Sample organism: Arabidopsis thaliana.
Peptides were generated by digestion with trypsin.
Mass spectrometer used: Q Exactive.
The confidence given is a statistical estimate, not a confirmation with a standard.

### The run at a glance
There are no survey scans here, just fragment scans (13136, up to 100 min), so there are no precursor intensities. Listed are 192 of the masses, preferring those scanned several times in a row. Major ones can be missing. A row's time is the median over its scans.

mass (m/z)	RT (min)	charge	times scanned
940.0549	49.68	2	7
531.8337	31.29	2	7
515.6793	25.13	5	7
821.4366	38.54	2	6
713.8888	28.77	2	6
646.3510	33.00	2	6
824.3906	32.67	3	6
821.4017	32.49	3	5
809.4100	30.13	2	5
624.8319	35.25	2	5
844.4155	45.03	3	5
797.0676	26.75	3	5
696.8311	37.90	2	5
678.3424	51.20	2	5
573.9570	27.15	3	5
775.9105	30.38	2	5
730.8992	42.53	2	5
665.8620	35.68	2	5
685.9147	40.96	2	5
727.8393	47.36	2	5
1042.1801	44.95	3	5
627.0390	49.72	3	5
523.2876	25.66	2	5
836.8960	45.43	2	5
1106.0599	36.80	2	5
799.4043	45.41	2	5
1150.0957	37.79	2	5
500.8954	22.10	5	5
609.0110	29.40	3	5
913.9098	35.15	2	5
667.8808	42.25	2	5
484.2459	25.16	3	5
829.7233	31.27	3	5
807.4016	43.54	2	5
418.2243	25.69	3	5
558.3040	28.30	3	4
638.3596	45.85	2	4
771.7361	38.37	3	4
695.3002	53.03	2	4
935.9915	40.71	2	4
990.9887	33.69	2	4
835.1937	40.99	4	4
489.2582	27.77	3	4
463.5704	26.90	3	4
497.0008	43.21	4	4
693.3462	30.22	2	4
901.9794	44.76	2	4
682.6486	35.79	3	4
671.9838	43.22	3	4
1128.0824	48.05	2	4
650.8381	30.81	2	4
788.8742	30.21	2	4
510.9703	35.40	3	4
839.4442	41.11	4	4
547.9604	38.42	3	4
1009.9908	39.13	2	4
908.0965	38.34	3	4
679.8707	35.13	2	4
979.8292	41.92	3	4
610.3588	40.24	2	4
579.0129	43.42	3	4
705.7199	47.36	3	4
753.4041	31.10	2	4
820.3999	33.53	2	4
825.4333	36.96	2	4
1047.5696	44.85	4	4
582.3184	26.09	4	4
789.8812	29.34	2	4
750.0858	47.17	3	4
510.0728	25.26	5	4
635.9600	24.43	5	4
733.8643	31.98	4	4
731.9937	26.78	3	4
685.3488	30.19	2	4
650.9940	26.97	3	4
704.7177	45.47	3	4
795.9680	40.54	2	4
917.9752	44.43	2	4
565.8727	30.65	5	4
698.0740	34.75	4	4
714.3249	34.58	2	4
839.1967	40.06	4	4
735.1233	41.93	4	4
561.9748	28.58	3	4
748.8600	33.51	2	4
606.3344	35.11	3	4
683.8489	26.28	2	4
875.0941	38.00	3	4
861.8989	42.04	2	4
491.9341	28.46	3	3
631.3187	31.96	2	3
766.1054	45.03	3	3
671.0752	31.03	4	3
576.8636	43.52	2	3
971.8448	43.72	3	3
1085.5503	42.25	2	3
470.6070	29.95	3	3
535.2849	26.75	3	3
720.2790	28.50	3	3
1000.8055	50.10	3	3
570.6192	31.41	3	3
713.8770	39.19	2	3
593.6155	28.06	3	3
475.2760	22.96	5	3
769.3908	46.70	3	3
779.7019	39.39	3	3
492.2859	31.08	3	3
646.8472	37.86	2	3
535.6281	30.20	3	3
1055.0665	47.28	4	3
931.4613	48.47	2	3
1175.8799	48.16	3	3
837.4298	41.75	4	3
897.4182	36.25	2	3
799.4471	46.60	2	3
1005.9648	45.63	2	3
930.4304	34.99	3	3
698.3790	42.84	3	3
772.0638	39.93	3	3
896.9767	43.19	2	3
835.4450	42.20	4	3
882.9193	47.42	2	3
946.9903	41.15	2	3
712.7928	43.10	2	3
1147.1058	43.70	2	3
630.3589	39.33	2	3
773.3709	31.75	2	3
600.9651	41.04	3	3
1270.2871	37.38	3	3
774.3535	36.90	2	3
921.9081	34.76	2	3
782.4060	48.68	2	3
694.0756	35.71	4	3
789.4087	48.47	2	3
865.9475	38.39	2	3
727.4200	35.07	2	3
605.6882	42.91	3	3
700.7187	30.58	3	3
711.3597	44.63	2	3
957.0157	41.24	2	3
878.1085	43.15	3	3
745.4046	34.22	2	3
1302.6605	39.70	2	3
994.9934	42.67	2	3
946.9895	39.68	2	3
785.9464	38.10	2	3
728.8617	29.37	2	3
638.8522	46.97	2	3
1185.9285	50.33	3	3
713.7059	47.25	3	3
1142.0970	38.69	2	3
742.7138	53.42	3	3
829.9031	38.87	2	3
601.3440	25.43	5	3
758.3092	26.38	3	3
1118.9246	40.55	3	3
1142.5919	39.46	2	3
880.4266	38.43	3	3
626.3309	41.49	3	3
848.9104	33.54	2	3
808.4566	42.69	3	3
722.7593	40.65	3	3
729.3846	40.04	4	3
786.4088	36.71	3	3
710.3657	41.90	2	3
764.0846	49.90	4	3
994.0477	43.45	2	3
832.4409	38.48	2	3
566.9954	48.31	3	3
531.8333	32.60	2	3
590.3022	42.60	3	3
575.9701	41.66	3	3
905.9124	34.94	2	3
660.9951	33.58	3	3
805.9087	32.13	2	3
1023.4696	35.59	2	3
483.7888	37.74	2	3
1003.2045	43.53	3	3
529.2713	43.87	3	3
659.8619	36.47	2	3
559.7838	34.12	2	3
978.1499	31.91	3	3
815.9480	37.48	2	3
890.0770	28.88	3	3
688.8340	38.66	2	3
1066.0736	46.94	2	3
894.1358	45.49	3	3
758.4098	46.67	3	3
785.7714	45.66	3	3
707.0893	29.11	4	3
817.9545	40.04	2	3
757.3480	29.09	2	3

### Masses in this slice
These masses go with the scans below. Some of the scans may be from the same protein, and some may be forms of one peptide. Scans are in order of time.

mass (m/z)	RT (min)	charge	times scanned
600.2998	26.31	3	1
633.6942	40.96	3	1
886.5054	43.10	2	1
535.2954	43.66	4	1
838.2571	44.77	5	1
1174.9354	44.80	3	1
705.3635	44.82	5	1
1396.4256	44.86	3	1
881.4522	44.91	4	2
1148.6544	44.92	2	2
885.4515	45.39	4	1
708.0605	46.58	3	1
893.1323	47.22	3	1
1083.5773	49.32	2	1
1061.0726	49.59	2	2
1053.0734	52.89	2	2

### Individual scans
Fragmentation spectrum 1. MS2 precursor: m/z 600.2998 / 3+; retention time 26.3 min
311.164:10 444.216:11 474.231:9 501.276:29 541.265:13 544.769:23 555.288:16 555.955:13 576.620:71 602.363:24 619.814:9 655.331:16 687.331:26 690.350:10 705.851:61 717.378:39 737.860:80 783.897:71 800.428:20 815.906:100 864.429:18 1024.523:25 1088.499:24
Peak labels: 602.363 (y6) | 717.378 (y7 +D) | 864.429 (y8 +M[Oxidation]) | 1088.499 (y10 +SH) | 544.769 (y10++) | 687.331 (y13++ +ADV) | 737.860 (y14++ +T) | 815.906 (y16++ +GV) | 576.620 (y17+++ +P) | 800.428 (y8-CH4SO) | 1024.523 (y10-CH4SO) | 655.331 (y13-CH4SO++) | 783.897 (y16-CH4SO++) | 541.265 (int(PGVTAD))
Proposed peptide: APGVTADVSHM[Oxidation]DTGAVVR
Confidence: fairly confident
From: Malate dehydrogenase 2, peroxisomal (PMDH2, Q9ZP05)

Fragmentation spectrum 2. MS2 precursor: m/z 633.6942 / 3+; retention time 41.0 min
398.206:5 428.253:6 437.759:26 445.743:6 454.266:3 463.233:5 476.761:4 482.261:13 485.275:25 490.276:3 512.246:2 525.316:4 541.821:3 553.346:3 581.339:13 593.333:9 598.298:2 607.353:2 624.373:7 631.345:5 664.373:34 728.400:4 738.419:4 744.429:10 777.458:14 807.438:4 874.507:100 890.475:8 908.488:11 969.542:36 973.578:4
Peak labels: 593.333 (y5) | 664.373 (y6 +A) | 777.458 (y7 +I) | 874.507 (y8 +P) | 437.759 (y8++) | 973.578 (y9 +V) | 581.339 (y11++ +ST) | 428.253 (b4) | 624.373 (b6 +PV) | 738.419 (b7 +N) | 607.353 (b6-NH3) | 807.438 (b8-H2O) | 908.488 (b9-H2O) | 398.206 (int(SNPV)) | 482.261 (int(PIAAE))
Proposed peptide: LISNPVNSTVPIAAEVFK
Confidence: fairly confident
From: Malate dehydrogenase 2, peroxisomal (PMDH2, Q9ZP05) (or a close relative)

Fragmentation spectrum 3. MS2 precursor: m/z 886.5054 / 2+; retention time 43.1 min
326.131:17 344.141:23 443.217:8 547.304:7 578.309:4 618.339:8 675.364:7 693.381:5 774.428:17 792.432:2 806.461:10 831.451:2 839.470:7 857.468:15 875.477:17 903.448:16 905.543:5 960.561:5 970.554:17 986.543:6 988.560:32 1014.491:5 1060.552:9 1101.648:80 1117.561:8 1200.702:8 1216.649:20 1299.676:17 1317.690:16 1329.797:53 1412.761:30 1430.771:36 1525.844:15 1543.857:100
Peak labels: 1329.797 (y14) | 443.217 (b4) | 1060.552 (b11) | 1117.561 (b12 +G) | 1216.649 (b13 +V) | 1317.690 (b14 +T) | 1430.771 (b15 +I) | 1543.857 (b16 +L) | 1299.676 (b14-H2O) | 1412.761 (b15-H2O) | 1525.844 (b16-H2O) | 547.304 (int(PVVGGH))
Proposed peptide: EVDVPVVGGHAGVTILPL
Confidence: fairly confident
From: Malate dehydrogenase 2, peroxisomal (PMDH2, Q9ZP05)

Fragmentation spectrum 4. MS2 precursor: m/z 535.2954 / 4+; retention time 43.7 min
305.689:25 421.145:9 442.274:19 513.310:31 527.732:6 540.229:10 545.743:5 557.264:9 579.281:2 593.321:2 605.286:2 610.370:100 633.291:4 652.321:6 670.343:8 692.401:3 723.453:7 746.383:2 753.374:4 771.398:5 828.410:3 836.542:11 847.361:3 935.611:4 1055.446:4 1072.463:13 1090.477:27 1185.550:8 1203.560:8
Peak labels: 442.274 (y4) | 513.310 (y5 +A) | 610.370 (y6 +P) | 305.689 (y6++) | 723.453 (y7 +I) | 836.542 (y8 +I) | 935.611 (y9 +V) | 557.264 (b5) | 670.343 (b6 +L) | 771.398 (b7 +T) | 828.410 (b8 +G) | 1090.477 (b10 +M[Oxidation]D) | 1203.560 (b11 +L) | 540.229 (b5-NH3) | 652.321 (b6-H2O) | 753.374 (b7-H2O) | 1072.463 (b10-H2O) | 1185.550 (b11-H2O)
Proposed peptide: QLEDALTGM[Oxidation]DLVIIPAGIPR
Confidence: confident
From: Malate dehydrogenase 2, peroxisomal (PMDH2, Q9ZP05)

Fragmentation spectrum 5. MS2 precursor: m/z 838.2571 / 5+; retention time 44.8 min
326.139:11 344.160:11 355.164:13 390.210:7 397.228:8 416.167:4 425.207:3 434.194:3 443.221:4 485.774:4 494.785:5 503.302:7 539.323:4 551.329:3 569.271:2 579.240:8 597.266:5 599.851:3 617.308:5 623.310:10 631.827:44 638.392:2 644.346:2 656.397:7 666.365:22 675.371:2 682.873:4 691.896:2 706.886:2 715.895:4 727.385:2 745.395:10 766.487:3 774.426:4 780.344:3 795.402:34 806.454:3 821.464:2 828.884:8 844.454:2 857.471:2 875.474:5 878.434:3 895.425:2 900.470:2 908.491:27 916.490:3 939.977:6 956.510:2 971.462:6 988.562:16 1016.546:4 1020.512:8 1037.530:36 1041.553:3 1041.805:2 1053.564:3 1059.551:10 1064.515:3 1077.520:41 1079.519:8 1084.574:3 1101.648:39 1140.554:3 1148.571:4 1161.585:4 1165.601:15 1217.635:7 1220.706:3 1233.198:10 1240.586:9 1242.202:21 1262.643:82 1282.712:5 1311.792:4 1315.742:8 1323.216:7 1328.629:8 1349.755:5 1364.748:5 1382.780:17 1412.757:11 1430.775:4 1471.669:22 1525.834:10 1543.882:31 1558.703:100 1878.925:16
Relative to scan 3, this peptide measures about 2415.25 Da heavier. Recurring here: that scan's b4, b15 and b16.
Peak labels: 390.210 (y3 +TNR) | 503.302 (y4 +L) | 666.365 (y5 +Y) | 795.402 (y6 +E) | 908.491 (y7 +I) | 1037.530 (y8 +E) | 1165.601 (y9 +Q) | 1262.643 (y10 +P) | 631.827 (y10++) | 1878.925 (y16) | 939.977 (y16++) | 1053.564 (y18++ +VK) | 745.395 (y19+++ +Q) | 1217.635 (y21++ +LS) | 443.221 (b4) | 1430.775 (b15) | 715.895 (b15++) | 1543.882 (b16 +L) | 1412.757 (b28++) | 1020.512 (y8-NH3) | 1148.571 (y9-NH3) | 623.310 (y10-NH3++) | 326.139 (b3-H2O) | 425.207 (b4-H2O) | 706.886 (b15-H2O++) | 1525.834 (b16-H2O) | 355.164 (int(PQE)) | 539.323 (int(PLLSQ)) | 638.392 (int(PLLSQV))
Proposed peptide: EVDVPVVGGHAGVTILPLLSQVKPPSSFTPQEIEYLTNR
Confidence: fairly confident
From: Malate dehydrogenase 2, peroxisomal (PMDH2, Q9ZP05)

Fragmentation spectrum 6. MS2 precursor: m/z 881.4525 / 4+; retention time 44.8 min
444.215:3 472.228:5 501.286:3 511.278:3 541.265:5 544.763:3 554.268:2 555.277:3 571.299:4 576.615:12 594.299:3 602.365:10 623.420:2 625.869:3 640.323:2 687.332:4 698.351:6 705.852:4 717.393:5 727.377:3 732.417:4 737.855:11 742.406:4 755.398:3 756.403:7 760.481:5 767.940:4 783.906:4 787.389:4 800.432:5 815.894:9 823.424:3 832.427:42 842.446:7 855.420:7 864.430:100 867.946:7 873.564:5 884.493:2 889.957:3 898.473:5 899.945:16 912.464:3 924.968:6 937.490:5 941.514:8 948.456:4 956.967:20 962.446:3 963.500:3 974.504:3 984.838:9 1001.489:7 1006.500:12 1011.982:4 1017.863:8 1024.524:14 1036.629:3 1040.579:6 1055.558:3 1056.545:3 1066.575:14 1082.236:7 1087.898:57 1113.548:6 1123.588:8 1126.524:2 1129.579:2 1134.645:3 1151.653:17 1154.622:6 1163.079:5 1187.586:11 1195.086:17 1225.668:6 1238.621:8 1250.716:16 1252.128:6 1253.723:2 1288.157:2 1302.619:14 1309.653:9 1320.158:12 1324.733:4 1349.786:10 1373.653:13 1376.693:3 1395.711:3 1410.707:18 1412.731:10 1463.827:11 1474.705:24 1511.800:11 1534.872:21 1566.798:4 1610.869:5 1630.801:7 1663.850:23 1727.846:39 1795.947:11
Compared with scan 1, this peptide measures about 1723.90 Da heavier. Recurring here: scan 1's y6, y7, y8, y10++, y13++, y14++, y16++ and y17+++.
Peak labels: 602.365 (y6) | 717.393 (y7 +D) | 864.430 (y8 +M[Oxidation]) | 1001.489 (y9 +H) | 544.763 (y10++ +S) | 1187.586 (y11 +V) | 594.299 (y11++) | 1302.619 (y12 +D) | 1373.653 (y13 +A) | 687.332 (y13++) | 1474.705 (y14 +T) | 737.855 (y14++) | 787.389 (y15++ +V) | 1630.801 (y16 +G) | 815.894 (y16++) | 1727.846 (y17 +P) | 576.615 (y17+++) | 899.945 (y18++ +A) | 956.967 (y19++ +N) | 1006.500 (y20++ +V) | 1113.548 (y22++ +DV) | 1195.086 (y23++ +Y) | 1320.158 (y25++ +HL) | 1376.693 (y26++ +L) | 984.838 (y28+++ +SL) | 1017.863 (y29+++ +V) | 1055.558 (y30+++ +L) | 1087.898 (y31+++ +P) | 472.228 (b4) | 571.299 (b5 +V) | 884.493 (b8 +SLL) | 511.278 (b9++ +H) | 1134.645 (b10 +L) | 1412.731 (b12 +YD) | 1511.800 (b13 +V) | 756.403 (b13++) | 1610.869 (b14 +V) | 1795.947 (b16 +NA) | 898.473 (b16++) | 800.432 (y8-CH4SO) | 937.490 (y9-CH4SO) | 1024.524 (y10-CH4SO) | 1123.588 (y11-CH4SO) | 1238.621 (y12-CH4SO) | 1309.653 (y13-CH4SO) | 1410.707 (y14-CH4SO) | 705.852 (y14-CH4SO++) | 1566.798 (y16-CH4SO) | 783.906 (y16-CH4SO++) | 1663.850 (y17-CH4SO) | 855.420 (y17-H2O++) | 867.946 (y18-CH4SO++) | 924.968 (y19-CH4SO++) | 948.456 (y19-NH3++) | 974.504 (y20-CH4SO++) | 1163.079 (y23-CH4SO++) | 1288.157 (y25-CH4SO++) | 554.268 (b5-NH3) | 1395.711 (b12-NH3) | 698.351 (b12-NH3++) | 889.957 (b16-NH3++) | 1066.575 (b20-H2O++) | 541.265 (int(PGVTAD)) | 623.420 (int(PLVSLL))
Proposed peptide: M[Oxidation]NPLVSLLHLYDVVNAPGVTADVSHM[Oxidation]DTGAVVR
Confidence: confident
From: Malate dehydrogenase 2, peroxisomal (PMDH2, Q9ZP05)

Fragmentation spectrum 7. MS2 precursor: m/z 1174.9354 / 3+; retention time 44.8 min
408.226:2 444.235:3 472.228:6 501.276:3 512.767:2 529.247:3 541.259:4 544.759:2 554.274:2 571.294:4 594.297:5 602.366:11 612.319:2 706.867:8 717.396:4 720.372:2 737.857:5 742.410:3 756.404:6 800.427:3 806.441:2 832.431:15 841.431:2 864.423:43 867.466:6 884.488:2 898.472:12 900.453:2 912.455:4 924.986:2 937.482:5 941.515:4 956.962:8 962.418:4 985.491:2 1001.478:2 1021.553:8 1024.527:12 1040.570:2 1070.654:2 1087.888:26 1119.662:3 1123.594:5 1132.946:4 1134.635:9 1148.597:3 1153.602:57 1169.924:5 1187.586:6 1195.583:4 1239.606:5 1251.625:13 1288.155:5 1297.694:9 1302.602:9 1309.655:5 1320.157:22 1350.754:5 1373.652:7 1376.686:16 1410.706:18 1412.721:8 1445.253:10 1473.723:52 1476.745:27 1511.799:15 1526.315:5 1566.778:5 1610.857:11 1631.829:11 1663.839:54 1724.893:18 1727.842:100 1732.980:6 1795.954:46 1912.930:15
Same neutral mass as scan 6, at another charge and at about the same time. Shared peaks include scan 6's y11++, y12, y13, y14++, y17, y19++, y25++ and y26++.
Peak labels: 602.366 (y6) | 717.396 (y7 +D) | 864.423 (y8 +M[Oxidation]) | 1001.478 (y9 +H) | 544.759 (y10++ +S) | 1187.586 (y11 +V) | 594.297 (y11++) | 1302.602 (y12 +D) | 1373.652 (y13 +A) | 737.857 (y14++ +T) | 1727.842 (y17 +PGV) | 1912.930 (y19 +NA) | 956.962 (y19++) | 1251.625 (y24++) | 1320.157 (y25++ +H) | 1376.686 (y26++ +L) | 1476.745 (y28++ +SL) | 472.228 (b4) | 571.294 (b5 +V) | 884.488 (b8 +SLL) | 1021.553 (b9 +H) | 1134.635 (b10 +L) | 1297.694 (b11 +Y) | 1412.721 (b12 +D) | 706.867 (b12++) | 1511.799 (b13 +V) | 756.404 (b13++) | 1610.857 (b14 +V) | 1724.893 (b15 +N) | 1795.954 (b16 +A) | 898.472 (b16++) | 800.427 (y8-CH4SO) | 937.482 (y9-CH4SO) | 512.767 (y10-CH4SO++) | 1123.594 (y11-CH4SO) | 1309.655 (y13-CH4SO) | 1410.706 (y14-CH4SO) | 1663.839 (y17-CH4SO) | 1288.155 (y25-CH4SO++) | 408.226 (b4-CH4SO) | 554.274 (b5-NH3) | 867.466 (b8-NH3) | 1566.778 (b30-H2O++) | 1153.602 (precursor-CH4SO+++) | 541.259 (int(PGVTAD))
Proposed peptide: M[Oxidation]NPLVSLLHLYDVVNAPGVTADVSHM[Oxidation]DTGAVVR
Confidence: confident
From: Malate dehydrogenase 2, peroxisomal (PMDH2, Q9ZP05)

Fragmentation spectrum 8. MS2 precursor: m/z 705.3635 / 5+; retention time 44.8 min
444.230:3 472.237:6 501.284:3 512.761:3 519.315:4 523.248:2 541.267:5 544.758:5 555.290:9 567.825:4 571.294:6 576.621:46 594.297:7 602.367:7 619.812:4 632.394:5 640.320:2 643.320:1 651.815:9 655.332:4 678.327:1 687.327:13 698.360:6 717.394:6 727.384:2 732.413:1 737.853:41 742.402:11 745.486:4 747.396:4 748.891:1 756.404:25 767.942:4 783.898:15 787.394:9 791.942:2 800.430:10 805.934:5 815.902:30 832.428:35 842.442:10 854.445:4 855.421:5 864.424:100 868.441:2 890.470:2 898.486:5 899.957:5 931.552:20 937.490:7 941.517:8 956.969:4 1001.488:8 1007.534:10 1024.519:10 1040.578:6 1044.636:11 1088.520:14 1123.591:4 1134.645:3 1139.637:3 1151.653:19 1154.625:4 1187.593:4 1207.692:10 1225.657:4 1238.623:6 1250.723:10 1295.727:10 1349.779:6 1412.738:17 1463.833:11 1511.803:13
The same neutral mass as scan 6, in a different charge state and at about the same time. Shared peaks include that scan's y11++, y13++, y14++, y15++, y16++, y17+++, y18++ and y19++.
Peak labels: 602.367 (y6) | 717.394 (y7 +D) | 864.424 (y8 +M[Oxidation]) | 1001.488 (y9 +H) | 1088.520 (y10 +S) | 544.758 (y10++) | 1187.593 (y11 +V) | 594.297 (y11++) | 651.815 (y12++ +D) | 687.327 (y13++ +A) | 737.853 (y14++ +T) | 787.394 (y15++ +V) | 815.902 (y16++ +G) | 576.621 (y17+++ +P) | 899.957 (y18++ +A) | 956.969 (y19++ +N) | 571.294 (b5) | 1134.645 (b10) | 567.825 (b10++) | 1412.738 (b12 +YD) | 1511.803 (b13 +V) | 756.404 (b13++) | 805.934 (b14++ +V) | 898.486 (b16++ +NA) | 800.430 (y8-CH4SO) | 937.490 (y9-CH4SO) | 1024.519 (y10-CH4SO) | 1123.591 (y11-CH4SO) | 1238.623 (y12-CH4SO) | 619.812 (y12-CH4SO++) | 655.332 (y13-CH4SO++) | 678.327 (y13-H2O++) | 783.898 (y16-CH4SO++) | 855.421 (y17-H2O++) | 640.320 (b6-H2O) | 698.360 (b12-NH3++) | 747.396 (b13-H2O++) | 854.445 (b15-NH3++) | 541.267 (int(PGVTAD))
Proposed peptide: M[Oxidation]NPLVSLLHLYDVVNAPGVTADVSHM[Oxidation]DTGAVVR
Confidence: confident
From: Malate dehydrogenase 2, peroxisomal (PMDH2, Q9ZP05)
Another precursor seems to contribute: ISYIDAILGTTLK [z=2] - 519.315 (y5) | 745.486 (y7) | 931.552 (y9) | 1044.636 (y10)

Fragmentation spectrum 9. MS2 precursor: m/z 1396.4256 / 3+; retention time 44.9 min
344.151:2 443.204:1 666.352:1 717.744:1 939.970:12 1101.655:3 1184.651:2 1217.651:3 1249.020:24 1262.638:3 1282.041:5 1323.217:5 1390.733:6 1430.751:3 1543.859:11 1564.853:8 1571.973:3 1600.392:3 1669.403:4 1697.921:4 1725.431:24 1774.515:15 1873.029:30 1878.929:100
Same neutral mass as scan 5, in a different charge state and at about the same time. Shared peaks include scan 5's b15, b16, y5, y10, y16, y16++ and y21++.
Peak labels: 666.352 (y5) | 1262.638 (y10) | 1878.929 (y16) | 939.970 (y16++) | 1217.651 (y21++) | 1725.431 (y32++) | 1873.029 (y35++ +PVV) | 1282.041 (y36+++ +V) | 344.151 (b3 +EVD) | 1430.751 (b15) | 1543.859 (b16 +L) | 1390.733 (precursor-NH3+++)
Proposed peptide: EVDVPVVGGHAGVTILPLLSQVKPPSSFTPQEIEYLTNR
Confidence: tentative
From: Malate dehydrogenase 2, peroxisomal (PMDH2, Q9ZP05), if the peptide is right

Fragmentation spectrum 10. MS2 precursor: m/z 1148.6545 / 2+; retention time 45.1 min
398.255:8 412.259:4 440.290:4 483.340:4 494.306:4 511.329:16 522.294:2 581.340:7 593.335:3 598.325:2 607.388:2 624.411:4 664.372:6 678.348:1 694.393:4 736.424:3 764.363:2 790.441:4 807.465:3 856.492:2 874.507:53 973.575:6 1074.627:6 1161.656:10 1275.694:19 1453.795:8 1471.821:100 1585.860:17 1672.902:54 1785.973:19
Against scan 2, the neutral mass is about 397.23 Da heavier. Shared peaks include that scan's y5, y6, y8, y9 and y11++.
Peak labels: 522.294 (y4) | 593.335 (y5 +A) | 664.372 (y6 +A) | 874.507 (y8 +PI) | 973.575 (y9 +V) | 1074.627 (y10 +T) | 1161.656 (y11 +S) | 581.340 (y11++) | 1275.694 (y12 +N) | 1471.821 (y14 +PV) | 736.424 (y14++) | 1585.860 (y15 +N) | 1672.902 (y16 +S) | 1785.973 (y17 +I) | 511.329 (b5) | 624.411 (b6 +I) | 856.492 (y8-H2O) | 1453.795 (y14-H2O) | 494.306 (b5-NH3) | 607.388 (b6-NH3) | 807.465 (b8-H2O) | 440.290 (int(IVNL)) | 598.325 (int(PVNSTV))
Proposed peptide: AIVNLISNPVNSTVPIAAEVFK
Confidence: leaning
Alternatives: AIVNIISNPVNSTVPIAAEVFK (doubtful)
I/L variants: identical fragment masses.
From: Malate dehydrogenase 2, peroxisomal (PMDH2, Q9ZP05) (or a close relative)

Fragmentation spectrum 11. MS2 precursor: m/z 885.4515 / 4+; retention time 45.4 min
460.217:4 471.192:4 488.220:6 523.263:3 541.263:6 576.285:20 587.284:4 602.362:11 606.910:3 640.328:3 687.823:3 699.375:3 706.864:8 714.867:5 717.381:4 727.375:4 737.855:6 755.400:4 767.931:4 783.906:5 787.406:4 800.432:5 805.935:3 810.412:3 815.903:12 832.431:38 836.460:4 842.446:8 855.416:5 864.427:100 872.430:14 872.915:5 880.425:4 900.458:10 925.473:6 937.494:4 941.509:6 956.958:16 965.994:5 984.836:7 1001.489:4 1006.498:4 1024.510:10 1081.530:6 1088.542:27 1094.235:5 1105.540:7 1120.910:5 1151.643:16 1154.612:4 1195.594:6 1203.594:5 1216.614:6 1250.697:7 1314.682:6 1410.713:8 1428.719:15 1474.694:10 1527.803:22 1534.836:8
Peak labels: 602.362 (y6) | 717.381 (y7 +D) | 1001.489 (y9 +H[Oxidation]M) | 1474.694 (y14) | 737.855 (y14++) | 815.903 (y16++ +GV) | 864.427 (y17++ +P) | 956.958 (y19++ +NA) | 1006.498 (y20++ +V) | 880.425 (y25+++) | 984.836 (y28+++ +SLL) | 488.220 (b4) | 587.284 (b5 +V) | 787.406 (b7 +SL) | 1428.719 (b12) | 714.867 (b12++) | 1527.803 (b13 +V) | 699.375 (y7-H2O) | 855.416 (y17-H2O++) | 471.192 (b4-NH3) | 1410.713 (b12-H2O) | 755.400 (b13-H2O++) | 1024.510 (b19-NH3++) | 541.263 (int(PGVTAD))
Proposed peptide: M[Dioxidation]NPLVSLLHLYDVVNAPGVTADVSH[Oxidation]MDTGAVVR
Confidence: doubtful
Alternatives: M[Dioxidation]NPLVSLLHLYDVVNAPGVTADVSHM[Oxidation]DTGAVVR (doubtful)
Localization is not certain.
From: Malate dehydrogenase 2, peroxisomal (PMDH2, Q9ZP05), if the peptide is right

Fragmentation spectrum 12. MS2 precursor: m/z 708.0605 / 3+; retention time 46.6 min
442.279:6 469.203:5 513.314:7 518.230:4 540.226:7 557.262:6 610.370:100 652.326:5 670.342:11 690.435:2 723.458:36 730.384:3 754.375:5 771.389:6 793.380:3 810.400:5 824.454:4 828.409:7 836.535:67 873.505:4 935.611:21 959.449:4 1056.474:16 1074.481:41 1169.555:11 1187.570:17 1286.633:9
Compared with scan 4, the neutral mass is about 15.99 Da lighter. The peaks in common include that scan's b7, b8, y4, y5, y6, y7, y8 and y9. Shifted by that mass: that scan's b10 to 1074.481, b11 to 1187.570.
Peak labels: 442.279 (y4) | 513.314 (y5 +A) | 610.370 (y6 +P) | 723.458 (y7 +I) | 836.535 (y8 +I) | 935.611 (y9 +V) | 557.262 (b5) | 670.342 (b6 +L) | 771.389 (b7 +T) | 828.409 (b8 +G) | 959.449 (b9 +M) | 1074.481 (b10 +D) | 1187.570 (b11 +L) | 1286.633 (b12 +V) | 540.226 (b5-NH3) | 652.326 (b6-H2O) | 754.375 (b7-NH3) | 810.400 (b8-H2O) | 1056.474 (b10-H2O) | 1169.555 (b11-H2O)
Proposed peptide: QLEDALTGMDLVIIPAGIPR
Confidence: confident
From: Malate dehydrogenase 2, peroxisomal (PMDH2, Q9ZP05)

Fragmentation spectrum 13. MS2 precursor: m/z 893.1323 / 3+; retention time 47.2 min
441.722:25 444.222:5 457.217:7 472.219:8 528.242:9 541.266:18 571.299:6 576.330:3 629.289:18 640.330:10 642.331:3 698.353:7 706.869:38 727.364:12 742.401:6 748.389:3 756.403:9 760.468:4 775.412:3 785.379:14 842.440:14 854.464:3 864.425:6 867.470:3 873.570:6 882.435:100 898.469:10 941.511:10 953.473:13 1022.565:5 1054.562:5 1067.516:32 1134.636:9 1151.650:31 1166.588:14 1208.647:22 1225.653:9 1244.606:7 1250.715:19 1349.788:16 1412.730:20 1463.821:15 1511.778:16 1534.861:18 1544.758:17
Compared with scan 6, the neutral mass is about 845.41 Da lighter. Shared peaks include that scan's b4, b5, b10, b12, b13, b13++ and b16++. Shifted by that mass: that scan's y13 to 528.242 (y5 here), y14 to 629.289 (y6 here), y16 to 785.379 (y8 here), y17 to 882.435 (y9 here).
Peak labels: 528.242 (y5) | 629.289 (y6 +T) | 785.379 (y8 +GV) | 882.435 (y9 +P) | 441.722 (y9++) | 953.473 (y10 +A) | 1067.516 (y11 +N) | 1166.588 (y12 +V) | 1208.647 (y23++) | 472.219 (b4) | 571.299 (b5 +V) | 1134.636 (b10) | 1412.730 (b12 +YD) | 706.869 (b12++) | 1511.778 (b13 +V) | 756.403 (b13++) | 898.469 (b16++ +VNA) | 864.425 (y9-H2O) | 867.470 (b8-NH3) | 698.353 (b12-NH3++) | 541.266 (int(PGVTAD))
Proposed peptide: M[Oxidation]NPLVSLLHLYDVVNAPGVTADVSH
Confidence: fairly confident
From: Malate dehydrogenase 2, peroxisomal (PMDH2, Q9ZP05)

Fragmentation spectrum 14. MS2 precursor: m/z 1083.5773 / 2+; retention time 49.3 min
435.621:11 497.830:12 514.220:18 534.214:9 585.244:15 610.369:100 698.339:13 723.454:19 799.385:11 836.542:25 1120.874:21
Peak labels: 610.369 (y6) | 723.454 (y7 +I) | 836.542 (y8 +I) | 514.220 (b4) | 698.339 (b6 +AL) | 799.385 (b7 +T)
Proposed peptide: [Formyl]-QLEDALTGM[Oxidation]DLVIIPAGIPR
Confidence: tentative
From: Malate dehydrogenase 2, peroxisomal (PMDH2, Q9ZP05), if the peptide is right

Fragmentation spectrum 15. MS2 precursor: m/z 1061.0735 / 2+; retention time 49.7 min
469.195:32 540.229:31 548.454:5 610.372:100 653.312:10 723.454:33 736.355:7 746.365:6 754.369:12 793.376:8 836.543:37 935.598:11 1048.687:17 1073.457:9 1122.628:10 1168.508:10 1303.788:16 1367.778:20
Against scan 4, the neutral mass is about 17.02 Da lighter. Shared peaks include that scan's y6, y7, y8 and y9. Moved by the same mass: scan 4's b6 to 653.312, b7 to 754.369, b10 to 1073.457.
Peak labels: 610.372 (y6) | 723.454 (y7 +I) | 836.543 (y8 +I) | 935.598 (y9 +V) | 1048.687 (y10 +L) | 1367.778 (y13 +GM[Oxidation]D) | 469.195 (b4) | 540.229 (b5 +A) | 653.312 (b6 +L) | 754.369 (b7 +T) | 1073.457 (b10 +GM[Oxidation]D) | 1303.788 (y13-CH4SO) | 736.355 (b7-H2O) | 793.376 (b8-H2O) | 1168.508 (b11-H2O)
Proposed peptide: [Gln->pyro-Glu]-QLEDALTGM[Oxidation]DLVIIPAGIPR
Confidence: fairly confident
From: Malate dehydrogenase 2, peroxisomal (PMDH2, Q9ZP05)

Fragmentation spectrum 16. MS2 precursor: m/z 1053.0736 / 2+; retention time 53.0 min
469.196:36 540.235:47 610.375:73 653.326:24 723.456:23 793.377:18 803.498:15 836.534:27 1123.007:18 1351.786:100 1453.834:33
Relative to scan 15, the neutral mass is about 16.00 Da lighter. The peaks in common include scan 15's b4, b5, b6, y6, y7 and y8. Moved by the same mass: scan 15's y13 to 1351.786.
Peak labels: 610.375 (y6) | 723.456 (y7 +I) | 836.534 (y8 +I) | 1351.786 (y13) | 469.196 (b4) | 540.235 (b5 +A) | 653.326 (b6 +L) | 793.377 (b8-H2O)
Proposed peptide: [Gln->pyro-Glu]-QLEDALTGMDLVIIPAGIPR
Confidence: fairly confident
From: Malate dehydrogenase 2, peroxisomal (PMDH2, Q9ZP05)

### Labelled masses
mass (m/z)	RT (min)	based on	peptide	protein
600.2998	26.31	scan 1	APGVTADVSHM[Oxidation]DTGAVVR	PMDH2
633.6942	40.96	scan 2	LISNPVNSTVPIAAEVFK	PMDH2 (or a close relative)
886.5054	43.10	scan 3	EVDVPVVGGHAGVTILPL	PMDH2
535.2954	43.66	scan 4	QLEDALTGM[Oxidation]DLVIIPAGIPR	PMDH2
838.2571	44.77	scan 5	EVDVPVVGGHAGVTILPLLSQVKPPSSFTPQEIEYLTNR	PMDH2
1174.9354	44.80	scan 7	M[Oxidation]NPLVSLLHLYDVVNAPGVTADVSHM[Oxidation]DTGAVVR	PMDH2
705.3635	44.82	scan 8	M[Oxidation]NPLVSLLHLYDVVNAPGVTADVSHM[Oxidation]DTGAVVR	PMDH2
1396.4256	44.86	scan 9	EVDVPVVGGHAGVTILPLLSQVKPPSSFTPQEIEYLTNR (uncertain)	PMDH2, if the peptide is right
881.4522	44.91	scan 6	M[Oxidation]NPLVSLLHLYDVVNAPGVTADVSHM[Oxidation]DTGAVVR	PMDH2
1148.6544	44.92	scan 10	AIVNLISNPVNSTVPIAAEVFK (I or L uncertain)	PMDH2 (or a close relative)
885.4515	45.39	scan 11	M[Dioxidation]NPLVSLLHLYDVVNAPGVTADVSH[Oxidation]MDTGAVVR (only a guess)	PMDH2, if the peptide is right
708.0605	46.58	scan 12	QLEDALTGMDLVIIPAGIPR	PMDH2
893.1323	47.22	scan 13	M[Oxidation]NPLVSLLHLYDVVNAPGVTADVSH	PMDH2
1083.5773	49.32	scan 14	[Formyl]-QLEDALTGM[Oxidation]DLVIIPAGIPR (only a guess)	PMDH2, if the peptide is right
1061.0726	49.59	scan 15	[Gln->pyro-Glu]-QLEDALTGM[Oxidation]DLVIIPAGIPR	PMDH2
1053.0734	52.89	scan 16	[Gln->pyro-Glu]-QLEDALTGMDLVIIPAGIPR	PMDH2

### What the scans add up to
- Scans 1, 2, 3, 4, 5, 6, 7, 8, 10, 12, 13, 15 and 16: 8 peptides of Malate dehydrogenase 2, peroxisomal (PMDH2, Q9ZP05). These scans cover residues 64-96, 103-122, 153-174 and 209-247 of its 354 residues. 2 of the peptides could also come from a close relative. Scans 9, 11 and 14 may belong here too.